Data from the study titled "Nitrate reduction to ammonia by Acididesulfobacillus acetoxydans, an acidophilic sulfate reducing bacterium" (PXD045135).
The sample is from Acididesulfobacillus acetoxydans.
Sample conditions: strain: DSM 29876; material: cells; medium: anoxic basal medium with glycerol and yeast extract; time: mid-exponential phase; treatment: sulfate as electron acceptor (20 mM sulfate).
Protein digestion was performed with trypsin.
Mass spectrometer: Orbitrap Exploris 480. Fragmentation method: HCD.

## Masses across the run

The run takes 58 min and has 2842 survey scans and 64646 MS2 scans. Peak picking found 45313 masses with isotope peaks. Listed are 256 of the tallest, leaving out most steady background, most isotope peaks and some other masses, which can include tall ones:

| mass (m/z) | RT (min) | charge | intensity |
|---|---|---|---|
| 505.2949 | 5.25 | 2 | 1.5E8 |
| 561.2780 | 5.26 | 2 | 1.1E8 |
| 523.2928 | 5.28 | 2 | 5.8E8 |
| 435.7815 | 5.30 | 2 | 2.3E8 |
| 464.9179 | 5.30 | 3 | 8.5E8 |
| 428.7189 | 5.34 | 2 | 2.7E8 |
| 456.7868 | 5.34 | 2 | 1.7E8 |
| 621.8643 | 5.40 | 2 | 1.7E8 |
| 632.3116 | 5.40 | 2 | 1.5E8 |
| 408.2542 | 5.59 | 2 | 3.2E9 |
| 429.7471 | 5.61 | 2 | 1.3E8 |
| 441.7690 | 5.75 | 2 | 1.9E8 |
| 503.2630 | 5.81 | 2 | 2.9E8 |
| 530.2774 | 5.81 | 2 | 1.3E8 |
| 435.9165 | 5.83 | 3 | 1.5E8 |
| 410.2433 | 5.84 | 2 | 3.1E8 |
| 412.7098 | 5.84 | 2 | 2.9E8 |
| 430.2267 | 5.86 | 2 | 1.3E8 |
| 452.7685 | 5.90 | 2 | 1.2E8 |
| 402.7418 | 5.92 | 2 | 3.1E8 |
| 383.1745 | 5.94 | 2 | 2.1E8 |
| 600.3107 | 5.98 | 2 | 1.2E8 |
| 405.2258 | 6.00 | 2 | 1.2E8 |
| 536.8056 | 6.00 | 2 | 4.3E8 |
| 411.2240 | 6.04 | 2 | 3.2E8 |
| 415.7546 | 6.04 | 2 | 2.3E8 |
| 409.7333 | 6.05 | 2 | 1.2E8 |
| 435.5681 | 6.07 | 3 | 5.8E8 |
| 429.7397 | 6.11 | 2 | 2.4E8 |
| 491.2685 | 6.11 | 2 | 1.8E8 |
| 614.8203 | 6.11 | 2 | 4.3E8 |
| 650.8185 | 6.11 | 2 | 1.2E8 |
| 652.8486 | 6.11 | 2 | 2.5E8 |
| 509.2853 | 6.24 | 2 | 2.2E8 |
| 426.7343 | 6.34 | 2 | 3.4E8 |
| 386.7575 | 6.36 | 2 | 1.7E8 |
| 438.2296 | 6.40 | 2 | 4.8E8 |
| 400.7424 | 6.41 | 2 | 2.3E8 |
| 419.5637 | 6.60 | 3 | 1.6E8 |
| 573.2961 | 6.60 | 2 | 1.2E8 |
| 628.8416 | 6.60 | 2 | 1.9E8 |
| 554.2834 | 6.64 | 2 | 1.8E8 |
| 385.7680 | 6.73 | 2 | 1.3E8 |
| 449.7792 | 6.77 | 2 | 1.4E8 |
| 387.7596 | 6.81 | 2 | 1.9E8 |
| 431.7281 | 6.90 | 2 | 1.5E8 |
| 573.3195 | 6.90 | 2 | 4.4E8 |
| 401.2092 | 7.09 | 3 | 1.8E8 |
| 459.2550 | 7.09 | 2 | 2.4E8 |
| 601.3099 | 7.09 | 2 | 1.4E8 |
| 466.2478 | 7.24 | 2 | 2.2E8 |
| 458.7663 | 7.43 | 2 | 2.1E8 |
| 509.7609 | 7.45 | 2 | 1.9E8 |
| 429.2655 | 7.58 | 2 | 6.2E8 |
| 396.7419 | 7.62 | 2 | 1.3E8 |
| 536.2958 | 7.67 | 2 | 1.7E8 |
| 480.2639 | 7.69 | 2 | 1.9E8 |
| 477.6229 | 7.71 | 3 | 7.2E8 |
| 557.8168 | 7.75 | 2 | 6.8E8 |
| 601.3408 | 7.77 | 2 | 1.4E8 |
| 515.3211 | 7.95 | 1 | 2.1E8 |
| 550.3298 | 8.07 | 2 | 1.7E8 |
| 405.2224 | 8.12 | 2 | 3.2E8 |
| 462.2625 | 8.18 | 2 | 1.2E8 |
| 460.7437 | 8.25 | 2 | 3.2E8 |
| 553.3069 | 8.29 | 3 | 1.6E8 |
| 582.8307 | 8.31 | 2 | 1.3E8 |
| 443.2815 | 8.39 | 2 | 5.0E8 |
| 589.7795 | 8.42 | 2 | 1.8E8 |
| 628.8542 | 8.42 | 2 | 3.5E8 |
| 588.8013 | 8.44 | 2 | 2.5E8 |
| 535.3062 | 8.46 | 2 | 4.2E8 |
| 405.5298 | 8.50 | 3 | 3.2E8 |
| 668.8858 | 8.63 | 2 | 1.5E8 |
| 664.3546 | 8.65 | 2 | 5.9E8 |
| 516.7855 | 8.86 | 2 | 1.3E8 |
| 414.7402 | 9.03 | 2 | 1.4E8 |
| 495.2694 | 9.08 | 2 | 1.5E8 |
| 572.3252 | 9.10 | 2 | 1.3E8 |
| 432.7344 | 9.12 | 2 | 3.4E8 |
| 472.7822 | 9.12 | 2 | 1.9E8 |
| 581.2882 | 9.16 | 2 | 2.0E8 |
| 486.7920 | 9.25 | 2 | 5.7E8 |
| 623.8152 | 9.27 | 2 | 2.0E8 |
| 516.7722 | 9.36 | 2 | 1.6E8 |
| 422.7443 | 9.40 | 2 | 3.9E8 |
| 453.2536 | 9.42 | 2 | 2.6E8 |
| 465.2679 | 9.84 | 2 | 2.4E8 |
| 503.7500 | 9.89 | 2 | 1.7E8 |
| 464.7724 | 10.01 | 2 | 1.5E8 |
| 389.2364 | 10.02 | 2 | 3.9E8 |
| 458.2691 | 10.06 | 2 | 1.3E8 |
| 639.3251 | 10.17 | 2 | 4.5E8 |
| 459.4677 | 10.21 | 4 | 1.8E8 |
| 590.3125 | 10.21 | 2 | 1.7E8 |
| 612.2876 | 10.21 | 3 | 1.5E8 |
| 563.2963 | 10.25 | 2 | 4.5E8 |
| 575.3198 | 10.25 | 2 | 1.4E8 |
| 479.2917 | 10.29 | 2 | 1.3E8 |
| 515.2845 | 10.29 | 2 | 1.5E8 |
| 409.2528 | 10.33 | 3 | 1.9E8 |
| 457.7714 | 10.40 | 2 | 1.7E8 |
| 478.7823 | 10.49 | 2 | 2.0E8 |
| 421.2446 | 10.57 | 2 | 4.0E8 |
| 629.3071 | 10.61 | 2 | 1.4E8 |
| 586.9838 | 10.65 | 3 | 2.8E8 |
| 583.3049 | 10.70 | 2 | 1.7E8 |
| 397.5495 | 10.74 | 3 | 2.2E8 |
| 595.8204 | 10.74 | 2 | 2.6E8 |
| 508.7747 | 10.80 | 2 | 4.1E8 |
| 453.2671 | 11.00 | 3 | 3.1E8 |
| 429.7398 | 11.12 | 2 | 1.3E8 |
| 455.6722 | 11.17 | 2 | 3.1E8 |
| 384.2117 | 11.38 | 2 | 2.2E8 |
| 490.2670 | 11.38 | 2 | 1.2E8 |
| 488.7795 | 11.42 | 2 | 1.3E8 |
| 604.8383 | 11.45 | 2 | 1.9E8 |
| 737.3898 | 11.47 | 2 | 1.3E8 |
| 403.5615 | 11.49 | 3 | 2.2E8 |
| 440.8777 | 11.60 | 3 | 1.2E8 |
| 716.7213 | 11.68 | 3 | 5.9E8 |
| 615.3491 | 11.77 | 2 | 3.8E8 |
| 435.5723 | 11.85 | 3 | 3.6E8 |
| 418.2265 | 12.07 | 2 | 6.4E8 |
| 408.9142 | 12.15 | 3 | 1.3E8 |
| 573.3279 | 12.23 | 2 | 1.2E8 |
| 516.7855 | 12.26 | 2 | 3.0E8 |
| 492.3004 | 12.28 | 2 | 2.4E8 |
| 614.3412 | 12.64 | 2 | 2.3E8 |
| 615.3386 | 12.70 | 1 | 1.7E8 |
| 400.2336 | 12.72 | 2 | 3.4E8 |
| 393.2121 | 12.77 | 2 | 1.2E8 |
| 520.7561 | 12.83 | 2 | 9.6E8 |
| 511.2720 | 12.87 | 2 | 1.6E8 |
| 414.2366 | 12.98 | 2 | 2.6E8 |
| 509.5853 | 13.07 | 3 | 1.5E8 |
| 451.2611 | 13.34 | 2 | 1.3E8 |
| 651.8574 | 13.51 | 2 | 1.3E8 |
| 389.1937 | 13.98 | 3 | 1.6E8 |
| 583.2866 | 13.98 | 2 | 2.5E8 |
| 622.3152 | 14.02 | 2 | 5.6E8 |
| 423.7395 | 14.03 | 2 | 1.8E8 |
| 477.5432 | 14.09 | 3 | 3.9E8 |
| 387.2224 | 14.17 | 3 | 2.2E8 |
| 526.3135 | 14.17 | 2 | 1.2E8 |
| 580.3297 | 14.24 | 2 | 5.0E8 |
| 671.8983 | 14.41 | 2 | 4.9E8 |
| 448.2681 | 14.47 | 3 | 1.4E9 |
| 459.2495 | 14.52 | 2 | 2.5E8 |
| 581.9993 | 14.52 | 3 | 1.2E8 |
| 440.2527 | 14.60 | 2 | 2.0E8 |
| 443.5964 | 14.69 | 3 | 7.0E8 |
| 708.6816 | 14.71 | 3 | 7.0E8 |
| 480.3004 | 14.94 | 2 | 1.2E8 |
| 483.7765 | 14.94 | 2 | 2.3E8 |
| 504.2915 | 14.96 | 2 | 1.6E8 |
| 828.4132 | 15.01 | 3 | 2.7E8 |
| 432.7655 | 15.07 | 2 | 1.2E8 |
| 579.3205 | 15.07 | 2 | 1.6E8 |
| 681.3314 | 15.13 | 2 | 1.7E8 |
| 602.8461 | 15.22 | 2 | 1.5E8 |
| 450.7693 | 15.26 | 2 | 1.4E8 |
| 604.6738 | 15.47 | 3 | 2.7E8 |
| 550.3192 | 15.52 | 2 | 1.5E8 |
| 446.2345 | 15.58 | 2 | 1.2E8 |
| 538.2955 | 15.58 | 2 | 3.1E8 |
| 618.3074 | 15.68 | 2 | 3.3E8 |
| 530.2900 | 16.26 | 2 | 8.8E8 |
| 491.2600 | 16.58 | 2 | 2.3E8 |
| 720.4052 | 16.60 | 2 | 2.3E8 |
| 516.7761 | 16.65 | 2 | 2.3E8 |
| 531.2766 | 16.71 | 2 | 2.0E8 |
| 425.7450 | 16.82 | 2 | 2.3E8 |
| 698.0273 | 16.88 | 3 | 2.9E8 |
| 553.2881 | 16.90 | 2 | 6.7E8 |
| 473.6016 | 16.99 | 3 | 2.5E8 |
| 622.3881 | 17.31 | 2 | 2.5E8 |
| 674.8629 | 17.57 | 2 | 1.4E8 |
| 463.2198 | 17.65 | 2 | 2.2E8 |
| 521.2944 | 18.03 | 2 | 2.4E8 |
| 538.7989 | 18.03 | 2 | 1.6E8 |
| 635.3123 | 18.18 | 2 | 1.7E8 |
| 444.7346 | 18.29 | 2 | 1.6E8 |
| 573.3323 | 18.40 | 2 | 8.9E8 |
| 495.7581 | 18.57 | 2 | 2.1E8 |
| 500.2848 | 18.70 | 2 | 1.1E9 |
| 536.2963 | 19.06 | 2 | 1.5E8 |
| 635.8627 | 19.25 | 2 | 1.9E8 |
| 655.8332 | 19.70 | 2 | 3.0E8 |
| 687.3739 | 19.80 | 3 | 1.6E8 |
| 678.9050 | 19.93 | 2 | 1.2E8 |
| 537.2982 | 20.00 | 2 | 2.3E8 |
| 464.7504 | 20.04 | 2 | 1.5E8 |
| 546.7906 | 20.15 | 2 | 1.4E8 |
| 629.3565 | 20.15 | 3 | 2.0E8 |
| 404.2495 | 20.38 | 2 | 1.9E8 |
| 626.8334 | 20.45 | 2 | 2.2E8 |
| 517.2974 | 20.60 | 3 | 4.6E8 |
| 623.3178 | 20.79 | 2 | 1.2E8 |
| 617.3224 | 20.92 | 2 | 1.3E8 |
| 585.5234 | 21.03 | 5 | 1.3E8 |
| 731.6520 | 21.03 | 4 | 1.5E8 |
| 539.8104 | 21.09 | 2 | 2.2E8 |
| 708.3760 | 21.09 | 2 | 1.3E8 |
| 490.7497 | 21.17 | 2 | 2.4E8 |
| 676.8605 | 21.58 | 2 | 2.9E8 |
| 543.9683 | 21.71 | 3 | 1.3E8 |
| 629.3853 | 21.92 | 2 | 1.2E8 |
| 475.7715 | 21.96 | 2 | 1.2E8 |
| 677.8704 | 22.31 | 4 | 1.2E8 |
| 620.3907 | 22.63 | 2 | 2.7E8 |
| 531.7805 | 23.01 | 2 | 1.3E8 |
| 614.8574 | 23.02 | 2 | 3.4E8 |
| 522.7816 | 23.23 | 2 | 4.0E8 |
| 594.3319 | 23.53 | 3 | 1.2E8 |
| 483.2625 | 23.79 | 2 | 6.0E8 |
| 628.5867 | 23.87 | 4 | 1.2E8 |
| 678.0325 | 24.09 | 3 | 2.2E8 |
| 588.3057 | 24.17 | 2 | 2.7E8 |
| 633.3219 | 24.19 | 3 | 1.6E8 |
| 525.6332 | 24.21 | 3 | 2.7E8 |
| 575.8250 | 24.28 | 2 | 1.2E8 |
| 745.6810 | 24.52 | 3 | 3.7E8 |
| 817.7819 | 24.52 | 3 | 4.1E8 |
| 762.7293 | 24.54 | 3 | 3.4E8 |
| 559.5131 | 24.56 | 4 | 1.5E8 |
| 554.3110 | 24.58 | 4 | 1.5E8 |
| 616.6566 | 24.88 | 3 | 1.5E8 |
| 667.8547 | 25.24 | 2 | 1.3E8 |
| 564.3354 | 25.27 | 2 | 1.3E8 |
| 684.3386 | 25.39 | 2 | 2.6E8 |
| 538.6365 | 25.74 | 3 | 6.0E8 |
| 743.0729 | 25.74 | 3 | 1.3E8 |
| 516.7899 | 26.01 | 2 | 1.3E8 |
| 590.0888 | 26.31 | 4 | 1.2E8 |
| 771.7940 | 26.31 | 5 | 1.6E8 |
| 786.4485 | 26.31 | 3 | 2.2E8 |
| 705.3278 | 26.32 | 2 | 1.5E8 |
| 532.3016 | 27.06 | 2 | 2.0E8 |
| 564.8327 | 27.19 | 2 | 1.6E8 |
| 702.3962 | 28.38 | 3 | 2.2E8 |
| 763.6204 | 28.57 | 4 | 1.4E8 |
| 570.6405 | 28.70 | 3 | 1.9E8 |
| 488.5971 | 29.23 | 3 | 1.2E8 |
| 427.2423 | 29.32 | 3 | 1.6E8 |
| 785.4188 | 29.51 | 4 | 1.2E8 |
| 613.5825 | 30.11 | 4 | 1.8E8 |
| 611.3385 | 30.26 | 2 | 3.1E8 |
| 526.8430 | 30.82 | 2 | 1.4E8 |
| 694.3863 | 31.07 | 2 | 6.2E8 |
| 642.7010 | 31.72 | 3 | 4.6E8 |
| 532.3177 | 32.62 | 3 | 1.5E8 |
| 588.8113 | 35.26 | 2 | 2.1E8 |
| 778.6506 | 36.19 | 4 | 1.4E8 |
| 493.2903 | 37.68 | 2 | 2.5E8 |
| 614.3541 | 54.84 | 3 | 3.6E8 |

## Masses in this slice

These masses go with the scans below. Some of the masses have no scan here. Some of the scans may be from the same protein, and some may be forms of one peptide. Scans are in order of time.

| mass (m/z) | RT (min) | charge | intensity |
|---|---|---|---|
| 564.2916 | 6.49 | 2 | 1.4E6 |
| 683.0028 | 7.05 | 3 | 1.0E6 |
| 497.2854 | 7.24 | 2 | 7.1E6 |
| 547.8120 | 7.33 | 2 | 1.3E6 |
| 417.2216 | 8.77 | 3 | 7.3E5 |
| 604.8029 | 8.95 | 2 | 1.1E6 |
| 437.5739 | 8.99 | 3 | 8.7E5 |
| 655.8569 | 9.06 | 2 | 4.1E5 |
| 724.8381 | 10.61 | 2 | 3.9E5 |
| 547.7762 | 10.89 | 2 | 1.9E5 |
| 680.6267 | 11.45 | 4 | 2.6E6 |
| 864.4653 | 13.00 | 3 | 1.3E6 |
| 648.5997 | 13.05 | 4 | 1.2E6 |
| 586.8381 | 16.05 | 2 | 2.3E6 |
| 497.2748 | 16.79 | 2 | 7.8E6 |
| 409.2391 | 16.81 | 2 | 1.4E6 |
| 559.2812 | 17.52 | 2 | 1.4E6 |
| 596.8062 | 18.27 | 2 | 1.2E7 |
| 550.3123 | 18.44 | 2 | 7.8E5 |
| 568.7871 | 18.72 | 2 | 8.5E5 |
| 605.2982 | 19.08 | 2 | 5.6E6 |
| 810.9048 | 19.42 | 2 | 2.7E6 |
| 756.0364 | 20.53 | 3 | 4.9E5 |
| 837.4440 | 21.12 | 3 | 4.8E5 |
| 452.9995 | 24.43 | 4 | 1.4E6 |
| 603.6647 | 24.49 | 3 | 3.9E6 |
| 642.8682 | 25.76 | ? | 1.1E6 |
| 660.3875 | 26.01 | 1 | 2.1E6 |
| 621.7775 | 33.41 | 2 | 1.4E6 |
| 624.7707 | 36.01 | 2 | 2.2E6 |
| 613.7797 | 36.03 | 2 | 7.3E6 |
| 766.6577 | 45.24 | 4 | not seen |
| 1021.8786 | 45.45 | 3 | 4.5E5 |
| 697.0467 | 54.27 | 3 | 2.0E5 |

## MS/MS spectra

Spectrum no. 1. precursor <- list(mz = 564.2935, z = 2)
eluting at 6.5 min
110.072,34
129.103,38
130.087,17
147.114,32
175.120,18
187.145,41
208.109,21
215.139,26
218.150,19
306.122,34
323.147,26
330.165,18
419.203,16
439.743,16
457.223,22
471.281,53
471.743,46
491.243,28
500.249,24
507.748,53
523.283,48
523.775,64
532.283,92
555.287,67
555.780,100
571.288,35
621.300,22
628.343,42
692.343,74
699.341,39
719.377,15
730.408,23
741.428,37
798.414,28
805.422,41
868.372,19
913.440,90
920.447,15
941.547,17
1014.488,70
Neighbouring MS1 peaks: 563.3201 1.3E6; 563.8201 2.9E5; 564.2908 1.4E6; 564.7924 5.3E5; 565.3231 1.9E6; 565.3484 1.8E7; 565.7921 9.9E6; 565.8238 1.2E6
Matched peaks:
175.120: y1
621.300: y5
692.343: y6
805.422: y7
471.743: y8^2+
500.249: y9^2+
323.147: b3
628.343: y6-64
741.428: y7-64
439.743: y8-64^2+
491.243: y9-18^2+
306.122: b3-17
419.203: b4-17
532.283: precursor-64^2+
555.287: precursor-18^2+
555.780: precursor-17^2+
110.072: imm(H)
Best match: QGHLAEVM[Oxidation]AR
How sure: good

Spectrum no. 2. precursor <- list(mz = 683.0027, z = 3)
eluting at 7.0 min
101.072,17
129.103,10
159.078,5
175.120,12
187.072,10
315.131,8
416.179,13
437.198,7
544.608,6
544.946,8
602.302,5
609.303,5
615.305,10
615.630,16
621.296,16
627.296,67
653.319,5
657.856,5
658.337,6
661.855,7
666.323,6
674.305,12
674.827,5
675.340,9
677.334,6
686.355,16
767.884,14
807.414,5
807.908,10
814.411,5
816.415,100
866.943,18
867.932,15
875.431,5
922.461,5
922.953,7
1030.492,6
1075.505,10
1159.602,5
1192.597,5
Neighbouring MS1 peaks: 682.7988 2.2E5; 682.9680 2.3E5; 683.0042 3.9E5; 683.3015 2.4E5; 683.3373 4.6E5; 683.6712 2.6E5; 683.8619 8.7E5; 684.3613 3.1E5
Matched peaks:
814.411: y8
1030.492: y10
686.355: y14^2+
767.884: y15^2+
816.415: y16^2+
866.943: y17^2+
187.072: b2
315.131: b3
416.179: b4
129.103: y1-18
807.414: y16-18^2+
807.908: y16-17^2+
922.461: y18-17^2+
159.078: a2
677.334: precursor-17^3+
101.072: imm(Q)
Best match: ADQTPYGGVKESGNGREGPK
How sure: good

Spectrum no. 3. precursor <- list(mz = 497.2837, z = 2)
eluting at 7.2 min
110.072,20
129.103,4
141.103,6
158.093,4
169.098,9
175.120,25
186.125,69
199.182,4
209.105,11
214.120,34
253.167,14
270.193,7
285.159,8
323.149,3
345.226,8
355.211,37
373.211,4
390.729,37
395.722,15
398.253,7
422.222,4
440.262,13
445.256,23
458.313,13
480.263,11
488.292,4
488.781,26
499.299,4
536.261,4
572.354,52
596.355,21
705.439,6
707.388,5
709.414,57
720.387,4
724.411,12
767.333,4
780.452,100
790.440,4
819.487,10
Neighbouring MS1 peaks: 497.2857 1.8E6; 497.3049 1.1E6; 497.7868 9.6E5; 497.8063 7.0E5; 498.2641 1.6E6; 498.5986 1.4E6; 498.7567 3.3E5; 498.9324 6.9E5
Matched peaks:
175.120: y1
345.226: y3
458.313: y4
572.354: y5
709.414: y6
355.211: y6^2+
780.452: y7
390.729: y7^2+
440.262: y8^2+
214.120: b2
285.159: b3
536.261: b5
720.387: b7
158.093: y1-17
186.125: a2
209.105: internal AH
323.149: internal AHN
110.072: imm(H)
Best match: NVAHNIAVR
How sure: firm

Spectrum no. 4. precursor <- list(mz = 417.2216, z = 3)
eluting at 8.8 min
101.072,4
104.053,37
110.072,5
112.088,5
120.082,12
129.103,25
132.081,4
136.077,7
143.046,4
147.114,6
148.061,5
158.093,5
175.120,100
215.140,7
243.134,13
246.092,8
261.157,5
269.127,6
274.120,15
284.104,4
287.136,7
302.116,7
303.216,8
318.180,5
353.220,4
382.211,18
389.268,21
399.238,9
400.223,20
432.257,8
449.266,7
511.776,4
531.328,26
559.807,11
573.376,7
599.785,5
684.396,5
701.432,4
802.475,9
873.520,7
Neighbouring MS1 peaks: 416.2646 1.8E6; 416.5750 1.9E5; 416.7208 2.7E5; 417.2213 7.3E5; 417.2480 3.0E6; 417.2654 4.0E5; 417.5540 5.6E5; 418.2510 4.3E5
Matched peaks:
147.114: y1
573.376: y5
701.432: y6
802.475: y7
873.520: y8
559.807: y11^2+
246.092: b3
129.103: y1-18
101.072: imm(Q)
104.053: imm(M)
Best match: MGGMATQNALKK
How sure: firm

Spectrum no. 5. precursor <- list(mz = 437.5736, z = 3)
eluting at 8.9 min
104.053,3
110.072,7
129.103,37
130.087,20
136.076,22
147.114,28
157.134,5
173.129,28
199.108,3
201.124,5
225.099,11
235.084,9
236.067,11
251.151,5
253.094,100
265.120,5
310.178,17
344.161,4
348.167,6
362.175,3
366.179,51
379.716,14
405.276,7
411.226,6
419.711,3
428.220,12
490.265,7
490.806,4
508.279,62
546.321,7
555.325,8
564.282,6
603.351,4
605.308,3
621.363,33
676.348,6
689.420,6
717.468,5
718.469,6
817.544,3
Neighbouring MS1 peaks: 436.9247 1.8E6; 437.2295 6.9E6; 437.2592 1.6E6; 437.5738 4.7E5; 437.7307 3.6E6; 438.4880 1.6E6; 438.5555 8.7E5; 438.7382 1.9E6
Matched peaks:
605.308: y5
676.348: y6
104.053: imm(M)
110.072: imm(H)
Best match: AKQGHLAEVMAR
How sure: tentative
Another precursor seems to contribute: DHIPTYK (2+, m/z 437.23): y1 147.114, b2 253.094, y2 310.178, b3 366.179, y3 411.226, y4 508.279, b5 564.282, y5 621.363

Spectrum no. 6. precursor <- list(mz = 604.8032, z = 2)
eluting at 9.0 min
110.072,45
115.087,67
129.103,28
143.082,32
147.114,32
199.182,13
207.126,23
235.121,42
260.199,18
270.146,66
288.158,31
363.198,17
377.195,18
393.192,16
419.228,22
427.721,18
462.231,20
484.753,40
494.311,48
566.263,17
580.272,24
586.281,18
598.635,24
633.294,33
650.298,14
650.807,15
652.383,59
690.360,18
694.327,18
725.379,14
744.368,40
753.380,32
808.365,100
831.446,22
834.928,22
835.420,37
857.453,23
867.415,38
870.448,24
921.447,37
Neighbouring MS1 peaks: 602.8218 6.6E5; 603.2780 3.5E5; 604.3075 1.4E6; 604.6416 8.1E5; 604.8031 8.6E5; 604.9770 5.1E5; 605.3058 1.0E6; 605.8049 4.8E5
Matched peaks:
147.114: y1
419.228: y5
566.263: y6
694.327: y7
808.365: y8
921.447: y9
288.158: b3
129.103: y1-18
744.368: y8-64
857.453: y9-64
270.146: b3-18
Best match: SSLINQM[Oxidation]AGGSK
How sure: firm

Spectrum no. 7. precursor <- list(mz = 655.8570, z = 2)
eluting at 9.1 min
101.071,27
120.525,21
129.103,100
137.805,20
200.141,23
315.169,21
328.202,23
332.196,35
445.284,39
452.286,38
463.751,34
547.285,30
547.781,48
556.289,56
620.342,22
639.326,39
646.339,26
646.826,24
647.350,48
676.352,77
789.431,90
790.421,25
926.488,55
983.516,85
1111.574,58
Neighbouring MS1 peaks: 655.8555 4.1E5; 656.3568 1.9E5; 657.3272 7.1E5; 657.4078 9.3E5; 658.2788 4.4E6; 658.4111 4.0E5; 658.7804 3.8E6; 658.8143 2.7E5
Matched peaks:
676.352: y6
789.431: y7
926.488: y8
463.751: y8^2+
983.516: y9
1111.574: y10
556.289: y10^2+
620.342: y11^2+
200.141: b2
328.202: b3
547.285: y10-18^2+
547.781: y10-17^2+
647.350: precursor-17^2+
101.071: imm(Q)
Best match: AKQGHLAEVMAR
How sure: firm

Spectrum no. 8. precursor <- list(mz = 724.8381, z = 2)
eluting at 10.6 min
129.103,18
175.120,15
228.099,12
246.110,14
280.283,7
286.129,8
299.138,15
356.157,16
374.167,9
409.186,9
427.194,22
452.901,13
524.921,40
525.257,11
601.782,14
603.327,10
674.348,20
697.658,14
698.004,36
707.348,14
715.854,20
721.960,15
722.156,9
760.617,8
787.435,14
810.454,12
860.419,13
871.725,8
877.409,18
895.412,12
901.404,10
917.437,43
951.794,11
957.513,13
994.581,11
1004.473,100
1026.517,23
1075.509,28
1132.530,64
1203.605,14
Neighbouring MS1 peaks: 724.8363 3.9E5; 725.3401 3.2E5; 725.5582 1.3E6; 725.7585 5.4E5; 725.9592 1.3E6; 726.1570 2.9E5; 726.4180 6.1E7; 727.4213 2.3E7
Matched peaks:
175.120: y1
674.348: y6
860.419: y8
917.437: y9
1004.473: y10
1075.509: y11
1132.530: y12
246.110: b3
374.167: b5
228.099: b3-18
299.138: b4-18
356.157: b5-18
427.194: b6-18
Best match: SGTAGASGGEAEIEGR
How sure: firm

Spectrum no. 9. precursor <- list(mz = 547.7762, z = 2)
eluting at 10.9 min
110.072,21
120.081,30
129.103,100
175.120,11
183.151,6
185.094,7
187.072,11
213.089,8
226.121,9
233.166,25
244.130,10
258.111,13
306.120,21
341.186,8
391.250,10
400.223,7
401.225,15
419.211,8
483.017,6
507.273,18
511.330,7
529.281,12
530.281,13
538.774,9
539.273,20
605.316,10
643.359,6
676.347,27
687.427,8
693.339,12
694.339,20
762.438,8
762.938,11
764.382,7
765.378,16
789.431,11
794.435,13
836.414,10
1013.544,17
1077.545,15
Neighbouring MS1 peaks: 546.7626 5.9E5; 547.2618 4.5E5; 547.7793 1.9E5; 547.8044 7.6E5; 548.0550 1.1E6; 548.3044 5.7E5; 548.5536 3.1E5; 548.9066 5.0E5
Matched peaks:
175.120: y1
605.316: y5
676.347: y6
789.431: y7
306.120: b3
538.774: precursor-18^2+
110.072: imm(H)
Best match: [Gln->pyro-Glu]-QGHLAEVMAR
How sure: good

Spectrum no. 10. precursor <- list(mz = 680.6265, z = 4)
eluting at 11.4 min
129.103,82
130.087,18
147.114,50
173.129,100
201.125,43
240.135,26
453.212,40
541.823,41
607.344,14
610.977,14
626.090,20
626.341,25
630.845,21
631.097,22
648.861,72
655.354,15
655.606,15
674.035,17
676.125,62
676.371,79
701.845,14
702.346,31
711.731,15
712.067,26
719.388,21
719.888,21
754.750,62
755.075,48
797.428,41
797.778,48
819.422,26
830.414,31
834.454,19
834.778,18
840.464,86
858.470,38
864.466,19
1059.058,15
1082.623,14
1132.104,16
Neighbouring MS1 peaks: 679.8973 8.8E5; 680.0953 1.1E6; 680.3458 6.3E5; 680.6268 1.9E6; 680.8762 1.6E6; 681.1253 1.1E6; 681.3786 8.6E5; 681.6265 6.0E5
Matched peaks:
147.114: y1
1082.623: y10
541.823: y10^2+
719.388: y13^2+
674.035: y18^3+
711.731: y19^3+
754.750: y20^3+
797.428: y21^3+
840.464: y22^3+
201.125: b2
819.422: b14^2+
626.341: b17^3+
858.470: b23^3+
129.103: y1-18
130.087: y1-17
173.129: a2
676.125: precursor-18^4+
676.371: precursor-17^4+
240.135: internal PAA
712.067: y19^3+ M+1
719.888: y13^2+ M+1
Best match: TVEKEITERPVPEEPAAERPVSKK
How sure: good

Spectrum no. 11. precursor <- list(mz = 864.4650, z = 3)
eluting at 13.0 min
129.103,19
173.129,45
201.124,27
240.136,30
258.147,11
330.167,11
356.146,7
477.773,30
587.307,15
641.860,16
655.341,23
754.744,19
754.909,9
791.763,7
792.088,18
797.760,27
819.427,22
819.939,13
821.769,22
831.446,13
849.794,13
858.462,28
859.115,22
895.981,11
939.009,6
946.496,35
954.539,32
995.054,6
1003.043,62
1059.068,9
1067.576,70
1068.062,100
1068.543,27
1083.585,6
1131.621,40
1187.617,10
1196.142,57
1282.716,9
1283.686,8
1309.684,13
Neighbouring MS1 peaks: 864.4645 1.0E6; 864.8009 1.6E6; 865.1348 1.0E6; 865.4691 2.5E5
Compared with scan 10, this peptide measures about 128.10 Da lighter. Shared peaks include scan 10's b2 and b14^2+. Shifted by that mass, divided by the ion's charge: scan 10's y10 to 954.539 (y9 here), y10^2+ to 477.773 (y9^2+ here), y13^2+ to 655.341 (y12^2+ here), y21^3+ to 754.744 (y20^3+ here), y22^3+ to 797.760 (y21^3+ here).
Matched peaks:
954.539: y9
477.773: y9^2+
1083.585: y10
1309.684: y12
655.341: y12^2+
831.446: y15^2+
895.981: y16^2+
946.496: y17^2+
1003.043: y18^2+
1067.576: y19^2+
1131.621: y20^2+
754.744: y20^3+
1196.142: y21^2+
797.760: y21^3+
201.124: b2
330.167: b3
587.307: b5
1282.716: b11
641.860: b11^2+
754.909: b13^2+
819.427: b14^2+
939.009: b17^2+
129.103: y1-18
1059.068: y19-17^2+
1187.617: y21-17^2+
173.129: a2
858.462: precursor-18^3+
240.136: internal PAA
258.147: internal EK
356.146: internal PEE
Best match: TVEKEITERPVPEEPAAERPVSK
How sure: good

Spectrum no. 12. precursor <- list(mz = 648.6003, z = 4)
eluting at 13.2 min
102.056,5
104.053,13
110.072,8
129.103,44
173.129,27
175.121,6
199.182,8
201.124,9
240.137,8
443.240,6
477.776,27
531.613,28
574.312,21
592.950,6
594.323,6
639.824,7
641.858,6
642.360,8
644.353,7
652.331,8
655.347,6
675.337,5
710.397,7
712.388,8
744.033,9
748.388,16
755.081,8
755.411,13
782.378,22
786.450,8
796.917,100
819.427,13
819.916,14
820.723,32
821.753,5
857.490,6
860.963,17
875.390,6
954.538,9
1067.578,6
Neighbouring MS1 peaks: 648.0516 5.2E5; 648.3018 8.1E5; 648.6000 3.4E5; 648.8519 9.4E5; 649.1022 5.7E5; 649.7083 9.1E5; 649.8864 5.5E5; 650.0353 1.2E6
The same neutral mass as scan 11, at another charge and at about the same time. The peaks in common include scan 11's b2, b11^2+, b14^2+, y9, y9^2+, y12^2+ and y19^2+.
Matched peaks:
786.450: y7
857.490: y8
954.538: y9
477.776: y9^2+
655.347: y12^2+
1067.578: y19^2+
201.124: b2
641.858: b11^2+
819.427: b14^2+
129.103: y1-18
173.129: a2
644.353: precursor-17^4+
240.137: internal PAA
102.056: imm(E)
642.360: b11^2+ M+1
Best match: TVEKEITERPVPEEPAAERPVSK
How sure: good

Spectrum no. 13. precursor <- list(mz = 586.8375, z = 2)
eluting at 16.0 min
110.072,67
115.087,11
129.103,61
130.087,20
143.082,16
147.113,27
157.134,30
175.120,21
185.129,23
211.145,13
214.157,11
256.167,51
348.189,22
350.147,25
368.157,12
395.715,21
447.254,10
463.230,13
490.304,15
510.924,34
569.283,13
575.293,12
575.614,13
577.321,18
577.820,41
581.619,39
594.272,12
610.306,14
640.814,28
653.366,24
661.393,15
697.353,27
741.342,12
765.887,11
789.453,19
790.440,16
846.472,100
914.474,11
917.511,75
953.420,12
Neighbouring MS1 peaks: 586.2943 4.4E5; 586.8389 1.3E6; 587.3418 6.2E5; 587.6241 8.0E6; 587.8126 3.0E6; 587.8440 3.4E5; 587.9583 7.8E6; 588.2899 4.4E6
Matched peaks:
147.113: y1
348.189: y4
447.254: y5
661.393: y7
789.453: y9
846.472: y10
917.511: y11
143.082: b2
256.167: b3
129.103: y1-18
130.087: y1-17
115.087: a2
157.134: internal AL-28
185.129: internal AL
Best match: AALAGGATLVSGGK
How sure: firm

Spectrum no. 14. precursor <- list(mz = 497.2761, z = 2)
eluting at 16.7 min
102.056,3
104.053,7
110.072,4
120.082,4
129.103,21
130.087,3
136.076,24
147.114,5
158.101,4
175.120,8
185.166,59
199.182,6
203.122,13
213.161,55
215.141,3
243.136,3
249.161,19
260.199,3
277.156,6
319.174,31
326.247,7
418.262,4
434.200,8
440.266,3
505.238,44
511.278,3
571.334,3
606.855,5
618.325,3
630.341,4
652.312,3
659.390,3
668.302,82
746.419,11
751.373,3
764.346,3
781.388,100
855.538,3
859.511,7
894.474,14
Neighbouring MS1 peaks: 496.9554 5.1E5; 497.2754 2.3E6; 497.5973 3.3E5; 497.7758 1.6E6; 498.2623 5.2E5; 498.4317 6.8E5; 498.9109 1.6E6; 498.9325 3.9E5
Matched peaks:
175.120: y1
319.174: y3
434.200: y4
505.238: y5
668.302: y6
781.388: y7
894.474: y8
213.161: b2
326.247: b3
185.166: a2
249.161: internal LY-28
277.156: internal LY
136.076: imm(Y)
Best match: VLLYADGSR
How sure: firm

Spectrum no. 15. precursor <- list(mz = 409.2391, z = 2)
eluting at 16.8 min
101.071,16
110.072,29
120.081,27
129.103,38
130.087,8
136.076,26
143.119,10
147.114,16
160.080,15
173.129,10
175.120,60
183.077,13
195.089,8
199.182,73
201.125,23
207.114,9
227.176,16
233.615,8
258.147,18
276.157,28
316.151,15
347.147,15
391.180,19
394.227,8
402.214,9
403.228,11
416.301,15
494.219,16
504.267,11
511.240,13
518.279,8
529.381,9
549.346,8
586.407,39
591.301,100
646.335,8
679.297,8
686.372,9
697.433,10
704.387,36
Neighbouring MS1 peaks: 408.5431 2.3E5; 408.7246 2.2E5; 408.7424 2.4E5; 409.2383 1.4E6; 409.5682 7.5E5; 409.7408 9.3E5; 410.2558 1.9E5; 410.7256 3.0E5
Matched peaks:
147.114: y1
276.157: y2
391.180: y3
504.267: y4
591.301: y5
704.387: y6
227.176: b2
129.103: y1-18
130.087: y1-17
258.147: y2-18
686.372: y6-18
199.182: a2
173.129: internal LS-28
201.125: internal LS
316.151: internal SLD
Best match: LLSLDEK
How sure: firm

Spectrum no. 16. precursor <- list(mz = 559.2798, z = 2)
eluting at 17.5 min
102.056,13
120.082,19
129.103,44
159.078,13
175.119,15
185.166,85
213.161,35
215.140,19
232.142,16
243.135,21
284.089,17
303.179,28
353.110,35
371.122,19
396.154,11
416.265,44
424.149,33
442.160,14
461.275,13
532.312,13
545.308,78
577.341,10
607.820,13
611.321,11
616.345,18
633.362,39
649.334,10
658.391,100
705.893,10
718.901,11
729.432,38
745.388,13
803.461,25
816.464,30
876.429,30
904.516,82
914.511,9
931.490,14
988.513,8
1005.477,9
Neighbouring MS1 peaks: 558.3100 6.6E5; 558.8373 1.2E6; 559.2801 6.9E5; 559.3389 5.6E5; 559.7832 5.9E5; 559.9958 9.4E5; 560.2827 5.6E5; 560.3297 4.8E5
Matched peaks:
175.119: y1
232.142: y2
303.179: y3
416.265: y4
545.308: y5
658.391: y6
729.432: y7
816.464: y8
931.490: y9
988.513: y10
284.089: b3-18
371.122: b4-18
442.160: b5-18
102.056: a1
159.078: a2
215.140: internal LE-28
243.135: internal LE
Best match: EGDSALELAGR
How sure: firm
Another precursor seems to contribute: LVTGLTASGVAK (2+, m/z 558.84): b2 213.161, y5 461.275, y6 532.312, y7 633.362, y10 904.516

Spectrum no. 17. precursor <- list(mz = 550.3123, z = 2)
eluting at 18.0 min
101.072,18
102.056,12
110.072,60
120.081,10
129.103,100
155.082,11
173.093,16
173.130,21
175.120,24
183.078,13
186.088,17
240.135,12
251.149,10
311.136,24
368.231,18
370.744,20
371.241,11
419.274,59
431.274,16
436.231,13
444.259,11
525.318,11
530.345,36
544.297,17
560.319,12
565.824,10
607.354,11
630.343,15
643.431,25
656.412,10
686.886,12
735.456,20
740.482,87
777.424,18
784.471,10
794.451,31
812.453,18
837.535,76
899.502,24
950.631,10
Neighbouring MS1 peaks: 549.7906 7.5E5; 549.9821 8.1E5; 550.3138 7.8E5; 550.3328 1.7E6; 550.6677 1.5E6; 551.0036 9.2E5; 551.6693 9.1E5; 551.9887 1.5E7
Matched peaks:
175.120: y1
656.412: y6
784.471: y7
899.502: y8
173.130: a2
101.072: imm(Q)
Best match: TVDQSLLPAR
How sure: good
Another precursor seems to contribute: ANLHILDHPLIQHK (3+, m/z 550.32): b2 186.088, b4 436.231, y4 525.318, y6 735.456, b7 777.424

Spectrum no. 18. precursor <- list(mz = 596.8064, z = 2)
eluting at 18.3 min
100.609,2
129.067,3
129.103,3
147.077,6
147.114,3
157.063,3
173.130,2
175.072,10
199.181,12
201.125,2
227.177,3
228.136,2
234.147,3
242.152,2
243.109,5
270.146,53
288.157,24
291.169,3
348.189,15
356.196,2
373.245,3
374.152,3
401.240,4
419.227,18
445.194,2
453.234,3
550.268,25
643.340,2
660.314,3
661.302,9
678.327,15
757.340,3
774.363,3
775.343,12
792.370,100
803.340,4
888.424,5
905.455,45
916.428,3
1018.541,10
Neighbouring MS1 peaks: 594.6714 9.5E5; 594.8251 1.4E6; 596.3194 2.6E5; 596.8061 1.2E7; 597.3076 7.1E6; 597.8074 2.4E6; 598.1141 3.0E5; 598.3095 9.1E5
Relative to scan 6, this peptide measures about 15.99 Da lighter. Shared peaks include scan 6's b3, y1 and y5. Shifted by that mass: that scan's y6 to 550.268, y7 to 678.327, y8 to 792.370, y9 to 905.455.
Matched peaks:
147.114: y1
234.147: y2
291.169: y3
348.189: y4
419.227: y5
550.268: y6
678.327: y7
792.370: y8
905.455: y9
453.234: y9^2+
1018.541: y10
175.072: b2
288.157: b3
401.240: b4
643.340: b6
129.103: y1-18
660.314: y7-18
661.302: y7-17
774.363: y8-18
775.343: y8-17
888.424: y9-17
157.063: b2-18
270.146: b3-18
147.077: a2
373.245: a4
129.067: internal AG
173.130: internal SL-28
199.181: internal LI-28
201.125: internal SL
227.177: internal LI
228.136: internal IN
243.109: internal NQ
356.196: internal INQ
374.152: internal NQM
Best match: SSLINQMAGGSK
How sure: firm

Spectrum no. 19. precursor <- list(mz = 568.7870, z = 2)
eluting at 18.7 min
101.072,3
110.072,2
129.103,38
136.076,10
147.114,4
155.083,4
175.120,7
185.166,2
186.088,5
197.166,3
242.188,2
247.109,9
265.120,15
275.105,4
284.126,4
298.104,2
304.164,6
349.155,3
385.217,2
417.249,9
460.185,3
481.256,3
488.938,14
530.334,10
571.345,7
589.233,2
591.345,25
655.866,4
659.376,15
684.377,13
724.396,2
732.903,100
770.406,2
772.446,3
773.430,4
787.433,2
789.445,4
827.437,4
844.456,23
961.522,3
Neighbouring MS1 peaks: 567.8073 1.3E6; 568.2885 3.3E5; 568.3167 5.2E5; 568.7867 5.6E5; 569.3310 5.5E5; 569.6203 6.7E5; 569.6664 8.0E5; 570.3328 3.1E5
Matched peaks:
175.120: y1
304.164: y2
417.249: y3
530.334: y4
659.376: y5
787.433: y6
844.456: y7
770.406: y6-17
385.217: y6-18^2+
827.437: y7-17
275.105: b2-18
460.185: b4-18
589.233: b5-18
265.120: a2
349.155: internal YGQ
101.072: imm(Q)
136.076: imm(Y)
Best match: EYGQELIER
How sure: firm

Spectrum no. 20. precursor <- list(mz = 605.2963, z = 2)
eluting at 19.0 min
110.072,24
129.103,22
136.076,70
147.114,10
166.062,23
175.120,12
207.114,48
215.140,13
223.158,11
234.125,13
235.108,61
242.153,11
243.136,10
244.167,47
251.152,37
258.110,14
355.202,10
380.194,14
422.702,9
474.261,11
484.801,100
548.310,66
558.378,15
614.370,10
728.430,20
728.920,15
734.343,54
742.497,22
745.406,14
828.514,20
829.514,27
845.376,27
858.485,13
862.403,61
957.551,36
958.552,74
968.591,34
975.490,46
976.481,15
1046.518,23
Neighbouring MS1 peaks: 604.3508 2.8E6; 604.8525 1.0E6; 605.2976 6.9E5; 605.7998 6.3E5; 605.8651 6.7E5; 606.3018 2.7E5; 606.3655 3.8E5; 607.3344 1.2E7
Matched peaks:
147.114: y1
244.167: y2
474.261: y4
734.343: y6
862.403: y7
975.490: y8
1046.518: y9
235.108: b2
129.103: y1-18
355.202: y3-18
845.376: y7-17
422.702: y7-18^2+
207.114: a2
242.153: internal IQ
258.110: internal QE
136.076: imm(Y)
Best match: YAIQEMTEPK
How sure: firm

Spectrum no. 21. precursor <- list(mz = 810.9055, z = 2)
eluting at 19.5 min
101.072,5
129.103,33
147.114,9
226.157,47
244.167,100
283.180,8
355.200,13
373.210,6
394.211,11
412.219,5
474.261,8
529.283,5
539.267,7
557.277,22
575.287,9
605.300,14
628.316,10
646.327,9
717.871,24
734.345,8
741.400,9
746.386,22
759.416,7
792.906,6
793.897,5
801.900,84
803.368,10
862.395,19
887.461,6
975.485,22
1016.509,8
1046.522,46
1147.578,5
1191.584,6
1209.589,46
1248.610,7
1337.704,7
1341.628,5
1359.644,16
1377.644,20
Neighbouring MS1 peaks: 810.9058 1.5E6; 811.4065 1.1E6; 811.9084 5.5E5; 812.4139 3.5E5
Compared with scan 20, the neutral mass is about 411.22 Da heavier. The peaks in common include that scan's y1, y2, y4, y6, y7, y8 and y9. Shifted by that mass: scan 20's b2 to 646.327 (b6 here).
Matched peaks:
147.114: y1
244.167: y2
373.210: y3
474.261: y4
605.300: y5
734.345: y6
862.395: y7
975.485: y8
1046.522: y9
1209.589: y10
1337.704: y11
717.871: y12^2+
746.386: y13^2+
412.219: b4
575.287: b5
646.327: b6
759.416: b7
887.461: b8
1016.509: b9
1248.610: b11
1377.644: b12
129.103: y1-18
226.157: y2-18
355.200: y3-18
1191.584: y10-18
394.211: b4-18
557.277: b5-18
628.316: b6-18
741.400: b7-18
1359.644: b12-18
801.900: precursor-18^2+
283.180: internal GPK
101.072: imm(Q)
Best match: EGPKYAIQEMTEPK
How sure: firm

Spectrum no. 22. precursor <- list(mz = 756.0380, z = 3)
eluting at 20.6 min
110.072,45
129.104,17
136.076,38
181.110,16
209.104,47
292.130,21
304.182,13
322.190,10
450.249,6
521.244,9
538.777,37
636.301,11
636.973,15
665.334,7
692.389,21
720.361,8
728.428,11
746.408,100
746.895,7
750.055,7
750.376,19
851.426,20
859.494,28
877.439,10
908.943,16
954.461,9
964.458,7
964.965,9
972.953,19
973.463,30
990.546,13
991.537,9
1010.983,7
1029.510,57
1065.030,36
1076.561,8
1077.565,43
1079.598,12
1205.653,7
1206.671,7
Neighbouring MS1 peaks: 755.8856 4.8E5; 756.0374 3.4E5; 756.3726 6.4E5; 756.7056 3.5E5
Matched peaks:
1076.561: y10
538.777: y10^2+
720.361: y13^2+
851.426: y15^2+
908.943: y16^2+
972.953: y17^2+
1029.510: y18^2+
1065.030: y19^2+
209.104: b2
322.190: b3
450.249: b4
964.458: y17-17^2+
304.182: b3-18
181.110: a2
750.376: precursor-17^3+
110.072: imm(H)
136.076: imm(Y)
964.965: y17-17^2+ M+1
973.463: y17^2+ M+1
Best match: HAIQDYVFTDGSATNSVERR
How sure: good
Another precursor seems to contribute: AAYQSMIPTTTGAAK (2+, m/z 755.89): b5 521.244, y8 746.408, y9 859.494, y10 990.546

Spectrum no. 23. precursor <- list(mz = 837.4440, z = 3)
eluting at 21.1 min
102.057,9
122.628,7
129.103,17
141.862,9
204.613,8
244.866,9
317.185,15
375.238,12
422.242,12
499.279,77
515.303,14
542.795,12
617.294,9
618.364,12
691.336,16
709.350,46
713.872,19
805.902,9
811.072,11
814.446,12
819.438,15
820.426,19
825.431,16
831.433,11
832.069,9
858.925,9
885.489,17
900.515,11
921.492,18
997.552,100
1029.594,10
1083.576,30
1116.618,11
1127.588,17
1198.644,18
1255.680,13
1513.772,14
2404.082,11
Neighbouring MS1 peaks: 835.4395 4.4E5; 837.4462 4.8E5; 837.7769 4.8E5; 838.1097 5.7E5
Matched peaks:
375.238: y3
618.364: y6
422.242: y8^2+
997.552: y10
499.279: y10^2+
542.795: y11^2+
814.446: b8
885.489: b9
1198.644: b12
1255.680: b13
713.872: b15^2+
1513.772: b16
805.902: b17^2+
825.431: b18-18^2+
831.433: precursor-18^3+
102.057: imm(E)
Best match: TSVRLAGEALEAGNGSPGPQSGVVTR
How sure: good

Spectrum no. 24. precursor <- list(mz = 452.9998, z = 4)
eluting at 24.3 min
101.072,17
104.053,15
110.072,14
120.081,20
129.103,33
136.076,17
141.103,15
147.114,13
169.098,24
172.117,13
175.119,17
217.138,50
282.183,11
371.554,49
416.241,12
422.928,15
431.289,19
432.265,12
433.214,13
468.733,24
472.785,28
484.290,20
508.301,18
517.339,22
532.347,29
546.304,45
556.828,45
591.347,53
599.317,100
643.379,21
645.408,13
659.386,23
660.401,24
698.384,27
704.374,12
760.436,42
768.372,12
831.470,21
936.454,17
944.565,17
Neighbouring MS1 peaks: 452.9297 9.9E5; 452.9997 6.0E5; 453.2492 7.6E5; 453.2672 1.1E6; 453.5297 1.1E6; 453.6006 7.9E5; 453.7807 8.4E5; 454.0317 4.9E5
Matched peaks:
175.119: y1
546.304: y4
659.386: y5
760.436: y6
944.565: y8
472.785: y8^2+
768.372: b7
433.214: b8^2+
936.454: b9
468.733: b9^2+
282.183: internal PAL
101.072: imm(Q)
110.072: imm(H)
120.081: imm(F)
Best match: PTIHFDGPALTIDQKR
How sure: good
Another precursor seems to contribute: RIDVDVQTGKVK (3+, m/z 453.27): y1 147.114, b4 484.290, y5 532.347, b5 599.317, b6 698.384

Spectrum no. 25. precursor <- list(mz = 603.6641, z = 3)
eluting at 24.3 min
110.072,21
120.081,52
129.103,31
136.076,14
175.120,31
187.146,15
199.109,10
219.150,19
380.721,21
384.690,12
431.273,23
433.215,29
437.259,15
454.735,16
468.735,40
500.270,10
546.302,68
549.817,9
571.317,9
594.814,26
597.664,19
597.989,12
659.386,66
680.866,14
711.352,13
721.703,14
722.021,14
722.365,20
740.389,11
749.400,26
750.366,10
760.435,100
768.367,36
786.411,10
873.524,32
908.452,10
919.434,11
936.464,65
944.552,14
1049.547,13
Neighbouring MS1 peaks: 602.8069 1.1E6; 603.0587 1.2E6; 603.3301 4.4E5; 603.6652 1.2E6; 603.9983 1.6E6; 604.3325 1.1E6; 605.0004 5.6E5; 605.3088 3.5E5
Same neutral mass as scan 24, in a different charge state and at about the same time. The peaks in common include scan 24's b8^2+, b9, b9^2+, y1, y4, y5, y6 and y8.
Matched peaks:
175.120: y1
431.273: y3
546.302: y4
659.386: y5
760.435: y6
380.721: y6^2+
873.524: y7
437.259: y7^2+
944.552: y8
549.817: y10^2+
680.866: y12^2+
749.400: y13^2+
199.109: b2
711.352: b6
768.367: b7
384.690: b7^2+
433.215: b8^2+
936.464: b9
468.735: b9^2+
1049.547: b10
740.389: y13-18^2+
750.366: b7-18
597.664: precursor-18^3+
597.989: precursor-17^3+
110.072: imm(H)
120.081: imm(F)
Best match: PTIHFDGPALTIDQKR
How sure: firm

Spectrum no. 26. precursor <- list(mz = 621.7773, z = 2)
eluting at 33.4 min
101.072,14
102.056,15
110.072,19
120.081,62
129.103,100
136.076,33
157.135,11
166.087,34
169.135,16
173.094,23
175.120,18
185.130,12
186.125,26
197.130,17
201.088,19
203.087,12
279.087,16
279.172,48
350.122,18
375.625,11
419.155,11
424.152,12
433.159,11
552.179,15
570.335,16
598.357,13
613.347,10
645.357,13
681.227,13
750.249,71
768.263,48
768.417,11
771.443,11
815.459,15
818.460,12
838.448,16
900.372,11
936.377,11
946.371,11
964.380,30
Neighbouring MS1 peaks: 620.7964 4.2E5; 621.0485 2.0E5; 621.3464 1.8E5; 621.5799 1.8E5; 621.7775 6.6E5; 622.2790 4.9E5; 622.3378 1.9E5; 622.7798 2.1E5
Matched peaks:
166.087: y1
279.172: y2
279.087: b2
350.122: b3
552.179: b5
681.227: b6
768.263: b7
964.380: b9
750.249: b7-18
946.371: b9-18
169.135: internal PV-28
197.130: internal PV
203.087: internal MA
102.056: imm(E)
120.081: imm(F)
Best match: M[Oxidation]MASDESPVLF
How sure: fair
Other contenders: MM[Oxidation]ASDESPVLF [speculative]

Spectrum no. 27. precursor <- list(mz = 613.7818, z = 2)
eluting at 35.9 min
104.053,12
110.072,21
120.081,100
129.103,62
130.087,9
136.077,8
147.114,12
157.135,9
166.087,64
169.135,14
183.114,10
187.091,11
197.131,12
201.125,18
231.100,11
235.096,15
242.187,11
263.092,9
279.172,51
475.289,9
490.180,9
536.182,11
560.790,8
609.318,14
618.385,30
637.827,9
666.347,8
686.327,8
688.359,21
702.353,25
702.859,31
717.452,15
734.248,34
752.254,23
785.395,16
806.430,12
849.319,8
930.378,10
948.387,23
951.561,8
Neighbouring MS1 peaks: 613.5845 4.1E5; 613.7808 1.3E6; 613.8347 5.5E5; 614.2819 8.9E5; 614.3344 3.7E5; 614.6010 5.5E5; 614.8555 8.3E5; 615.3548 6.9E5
Matched peaks:
166.087: y1
279.172: y2
475.289: y4
263.092: b2
536.182: b5
752.254: b7
849.319: b8
948.387: b9
734.248: b7-18
930.378: b9-18
235.096: a2
169.135: internal PV-28
197.131: internal PV
104.053: imm(M)
120.081: imm(F)
Best match: MMASDESPVLF
How sure: firm

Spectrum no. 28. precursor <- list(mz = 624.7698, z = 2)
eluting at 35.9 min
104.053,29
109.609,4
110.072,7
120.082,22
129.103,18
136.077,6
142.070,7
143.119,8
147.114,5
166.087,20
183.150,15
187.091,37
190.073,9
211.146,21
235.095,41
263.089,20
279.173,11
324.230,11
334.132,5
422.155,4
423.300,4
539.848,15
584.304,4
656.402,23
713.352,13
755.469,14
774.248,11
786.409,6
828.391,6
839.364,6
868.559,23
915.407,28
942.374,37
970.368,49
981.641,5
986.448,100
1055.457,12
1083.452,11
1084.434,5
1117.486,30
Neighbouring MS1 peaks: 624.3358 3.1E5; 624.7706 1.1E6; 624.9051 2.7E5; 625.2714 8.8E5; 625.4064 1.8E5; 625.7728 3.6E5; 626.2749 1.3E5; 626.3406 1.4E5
Relative to scan 27, this peptide measures about 21.98 Da heavier. Shared peaks include that scan's b2, y1 and y2. Moved by the same mass: that scan's b7 to 774.248, b9 to 970.368.
Matched peaks:
166.087: y1
279.173: y2
713.352: y6
828.391: y7
915.407: y8
986.448: y9
1117.486: y10
263.089: b2
334.132: b3
774.248: b7
970.368: b9
1083.452: b10
235.095: a2
942.374: a9
1055.457: a10
104.053: imm(M)
120.082: imm(F)
Best match: MMASDESPVLF with a sodium ion in place of a proton (+21.982 Da); the site is not settled
How sure: good

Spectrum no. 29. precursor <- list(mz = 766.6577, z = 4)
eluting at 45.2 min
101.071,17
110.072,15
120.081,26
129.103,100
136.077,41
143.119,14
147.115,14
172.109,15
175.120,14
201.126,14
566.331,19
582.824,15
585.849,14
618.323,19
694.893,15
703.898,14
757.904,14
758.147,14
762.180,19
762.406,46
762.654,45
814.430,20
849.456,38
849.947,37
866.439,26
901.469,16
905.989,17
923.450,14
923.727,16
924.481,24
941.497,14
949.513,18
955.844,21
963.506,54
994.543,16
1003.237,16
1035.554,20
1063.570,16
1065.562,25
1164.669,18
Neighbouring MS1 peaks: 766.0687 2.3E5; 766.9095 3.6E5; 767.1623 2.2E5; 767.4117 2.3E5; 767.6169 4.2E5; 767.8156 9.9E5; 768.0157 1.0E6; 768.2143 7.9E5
Matched peaks:
175.120: y1
866.439: y7
994.543: y8
1065.562: y9
582.824: y10^2+
849.456: y14^2+
905.989: y15^2+
963.506: y16^2+
1063.570: y18^2+
1035.554: b19^2+
694.893: y12-17^2+
618.323: b12-18^2+
941.497: b17-18^2+
101.071: a1
172.109: a2
762.406: precursor-17^4+
201.126: internal SL
120.081: imm(F)
136.077: imm(Y)
762.654: precursor-17^4+ M+1
Best match: QALGKPDVESLDLYEQIVAKTNEIFSR
How sure: good

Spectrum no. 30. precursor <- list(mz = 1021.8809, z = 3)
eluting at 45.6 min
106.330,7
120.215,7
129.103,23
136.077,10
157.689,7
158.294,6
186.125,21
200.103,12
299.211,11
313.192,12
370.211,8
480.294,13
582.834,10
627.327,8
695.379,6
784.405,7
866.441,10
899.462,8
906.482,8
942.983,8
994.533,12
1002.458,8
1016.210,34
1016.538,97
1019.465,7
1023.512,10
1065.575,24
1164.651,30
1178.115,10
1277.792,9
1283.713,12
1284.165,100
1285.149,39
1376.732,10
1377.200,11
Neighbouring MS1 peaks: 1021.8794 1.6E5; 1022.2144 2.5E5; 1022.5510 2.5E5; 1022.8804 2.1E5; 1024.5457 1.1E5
The same neutral mass as scan 29, in a different charge state and at about the same time. Shared peaks include that scan's y7, y8, y9 and y10^2+.
Matched peaks:
866.441: y7
994.533: y8
1065.575: y9
1164.651: y10
582.834: y10^2+
200.103: b2
313.192: b3
370.211: b4
627.327: b12^2+
480.294: b5-18
1016.210: precursor-17^3+
299.211: internal LGK
136.077: imm(Y)
1016.538: precursor-17^3+ M+1
Best match: QALGKPDVESLDLYEQIVAKTNEIFSR
How sure: good

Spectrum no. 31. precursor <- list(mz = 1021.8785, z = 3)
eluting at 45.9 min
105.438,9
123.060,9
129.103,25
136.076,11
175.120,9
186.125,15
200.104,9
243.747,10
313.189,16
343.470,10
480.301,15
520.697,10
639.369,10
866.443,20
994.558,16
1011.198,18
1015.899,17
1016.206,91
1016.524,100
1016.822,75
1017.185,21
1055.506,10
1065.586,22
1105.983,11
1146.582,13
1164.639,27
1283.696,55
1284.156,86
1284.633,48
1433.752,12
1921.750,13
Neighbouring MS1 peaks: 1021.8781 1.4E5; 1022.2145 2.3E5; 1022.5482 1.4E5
Same precursor as scan 30 and at about the same time. The peaks in common include scan 30's b2, b3, y7, y9 and y10.
Matched peaks:
175.120: y1
866.443: y7
1065.586: y9
1164.639: y10
639.369: y11^2+
200.104: b2
313.189: b3
480.301: b5-18
1016.206: precursor-17^3+
136.076: imm(Y)
Best match: QALGKPDVESLDLYEQIVAKTNEIFSR
How sure: good

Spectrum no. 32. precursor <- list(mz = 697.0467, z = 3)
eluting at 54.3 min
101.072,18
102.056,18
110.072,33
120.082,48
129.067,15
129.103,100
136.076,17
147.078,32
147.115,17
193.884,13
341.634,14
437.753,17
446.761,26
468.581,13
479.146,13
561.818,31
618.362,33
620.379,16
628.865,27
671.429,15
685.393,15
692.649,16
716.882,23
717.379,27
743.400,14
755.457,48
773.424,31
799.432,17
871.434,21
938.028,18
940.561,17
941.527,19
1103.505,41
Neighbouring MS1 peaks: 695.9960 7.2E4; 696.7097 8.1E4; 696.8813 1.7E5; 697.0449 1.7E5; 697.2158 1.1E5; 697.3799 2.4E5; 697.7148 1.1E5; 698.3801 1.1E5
Matched peaks: no assignments
Best match: no peptide assigned

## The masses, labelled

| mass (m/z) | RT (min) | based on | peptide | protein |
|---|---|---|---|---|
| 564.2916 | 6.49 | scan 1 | QGHLAEVM[Oxidation]AR | FAD-dependent pyridine nucleotide-disulfide oxidoreductase (A0A8S0XAV8) |
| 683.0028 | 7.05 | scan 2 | ADQTPYGGVKESGNGREGPK | 3-sulfolactaldehyde dehydrogenase (A0A8S0W4R4) |
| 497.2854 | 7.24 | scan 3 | NVAHNIAVR | FAD-dependent pyridine nucleotide-disulfide oxidoreductase (A0A8S0XAV8) |
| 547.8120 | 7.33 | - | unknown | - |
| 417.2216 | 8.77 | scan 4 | MGGMATQNALKK | Type III restriction enzyme, res subunit (A0A8S0W2P7) |
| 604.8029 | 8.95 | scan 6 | SSLINQM[Oxidation]AGGSK | Ribosome biogenesis GTPase A (A0A8S0XCP4) |
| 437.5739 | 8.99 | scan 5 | AKQGHLAEVMAR (uncertain) | FAD-dependent pyridine nucleotide-disulfide oxidoreductase (A0A8S0XAV8), if the peptide is right |
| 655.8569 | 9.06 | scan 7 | AKQGHLAEVMAR | FAD-dependent pyridine nucleotide-disulfide oxidoreductase (A0A8S0XAV8) |
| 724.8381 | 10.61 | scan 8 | SGTAGASGGEAEIEGR | cysS |
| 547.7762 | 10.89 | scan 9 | [Gln->pyro-Glu]-QGHLAEVMAR | FAD-dependent pyridine nucleotide-disulfide oxidoreductase (A0A8S0XAV8) |
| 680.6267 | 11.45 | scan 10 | TVEKEITERPVPEEPAAERPVSKK | RCC1 domain-containing protein, alpha-tubulin suppressor (A0A8S0W970) |
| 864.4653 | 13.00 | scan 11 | TVEKEITERPVPEEPAAERPVSK | RCC1 domain-containing protein, alpha-tubulin suppressor (A0A8S0W970) |
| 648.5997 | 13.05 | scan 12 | TVEKEITERPVPEEPAAERPVSK | RCC1 domain-containing protein, alpha-tubulin suppressor (A0A8S0W970) |
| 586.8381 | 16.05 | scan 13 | AALAGGATLVSGGK | 3-sulfolactaldehyde dehydrogenase (A0A8S0W4R4) |
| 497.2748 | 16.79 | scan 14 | VLLYADGSR | Universal stress protein (A0A8S0X3B0) |
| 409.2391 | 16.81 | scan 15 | LLSLDEK | mtaD |
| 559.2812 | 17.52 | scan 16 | EGDSALELAGR | Prephenate dehydrogenase (A0A8S0X5Y1) |
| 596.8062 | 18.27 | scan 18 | SSLINQMAGGSK | Ribosome biogenesis GTPase A (A0A8S0XCP4) |
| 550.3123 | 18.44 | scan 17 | TVDQSLLPAR | Penicillin binding protein transpeptidase domain (A0A8S0X5R9) |
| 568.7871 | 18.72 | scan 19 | EYGQELIER | AAA-ATPase-like protein (A0A8S0W7W1) |
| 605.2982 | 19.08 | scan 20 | YAIQEMTEPK | 3-sulfolactaldehyde dehydrogenase (A0A8S0W4R4) |
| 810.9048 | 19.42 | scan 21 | EGPKYAIQEMTEPK | 3-sulfolactaldehyde dehydrogenase (A0A8S0W4R4) |
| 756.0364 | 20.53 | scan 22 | HAIQDYVFTDGSATNSVERR | Type III restriction enzyme, res subunit (A0A8S0W2P7) |
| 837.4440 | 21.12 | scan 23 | TSVRLAGEALEAGNGSPGPQSGVVTR | cysS |
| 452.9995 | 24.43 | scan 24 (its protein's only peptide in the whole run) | PTIHFDGPALTIDQKR | Interconverting Keto-and Enol-Groups (A0A8S0WMM8) (rests on one peptide) |
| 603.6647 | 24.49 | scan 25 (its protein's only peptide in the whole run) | PTIHFDGPALTIDQKR | Interconverting Keto-and Enol-Groups (A0A8S0WMM8) (rests on one peptide) |
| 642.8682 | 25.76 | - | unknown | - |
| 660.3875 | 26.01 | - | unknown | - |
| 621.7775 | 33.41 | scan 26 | M[Oxidation]MASDESPVLF (site uncertain) | Universal stress protein (A0A8S0X3B0) |
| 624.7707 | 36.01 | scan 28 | MMASDESPVLF with a sodium ion in place of a proton (+21.982 Da) (unlocalised) | Universal stress protein (A0A8S0X3B0) |
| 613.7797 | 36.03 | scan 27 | MMASDESPVLF | Universal stress protein (A0A8S0X3B0) |
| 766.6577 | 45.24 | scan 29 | QALGKPDVESLDLYEQIVAKTNEIFSR | Universal stress protein (A0A8S0X3B0) |
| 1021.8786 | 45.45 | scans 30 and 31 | QALGKPDVESLDLYEQIVAKTNEIFSR | Universal stress protein (A0A8S0X3B0) |
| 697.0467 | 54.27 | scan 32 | unknown | - |

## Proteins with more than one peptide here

- Scans 1, 3, 7 and 9: 3 peptides of FAD-dependent pyridine nucleotide-disulfide oxidoreductase (DEACI_1029, A0A8S0XAV8). These scans cover residues 299-319 of its 389 residues. Scan 5 may belong here too.
- Scans 2, 13, 20 and 21: 4 peptides of 3-sulfolactaldehyde dehydrogenase (DEACI_1737, A0A8S0W4R4). These scans cover residues 339-352 and 438-467 of its 477 residues.
- Scans 4 and 22: 2 peptides of Type III restriction enzyme, res subunit (DEACI_1511, A0A8S0W2P7). These scans cover residues 265-276 and 924-943 of its 1048 residues.
- Scans 8 and 23: 2 peptides of Cysteine--tRNA ligase (cysS, A0A8S0WEF5). These scans cover residues 297-322 and 351-366 of its 503 residues.
- Scans 10, 11 and 12: 2 peptides of RCC1 domain-containing protein, alpha-tubulin suppressor (DEACI_2872, A0A8S0W970). These scans cover residues 27-50 of its 547 residues.
- Scans 14, 26, 27, 28, 29, 30 and 31: 3 peptides of Universal stress protein (DEACI_0569, A0A8S0X3B0). These scans cover residues 8-16, 92-118 and 213-223 of its 223 residues.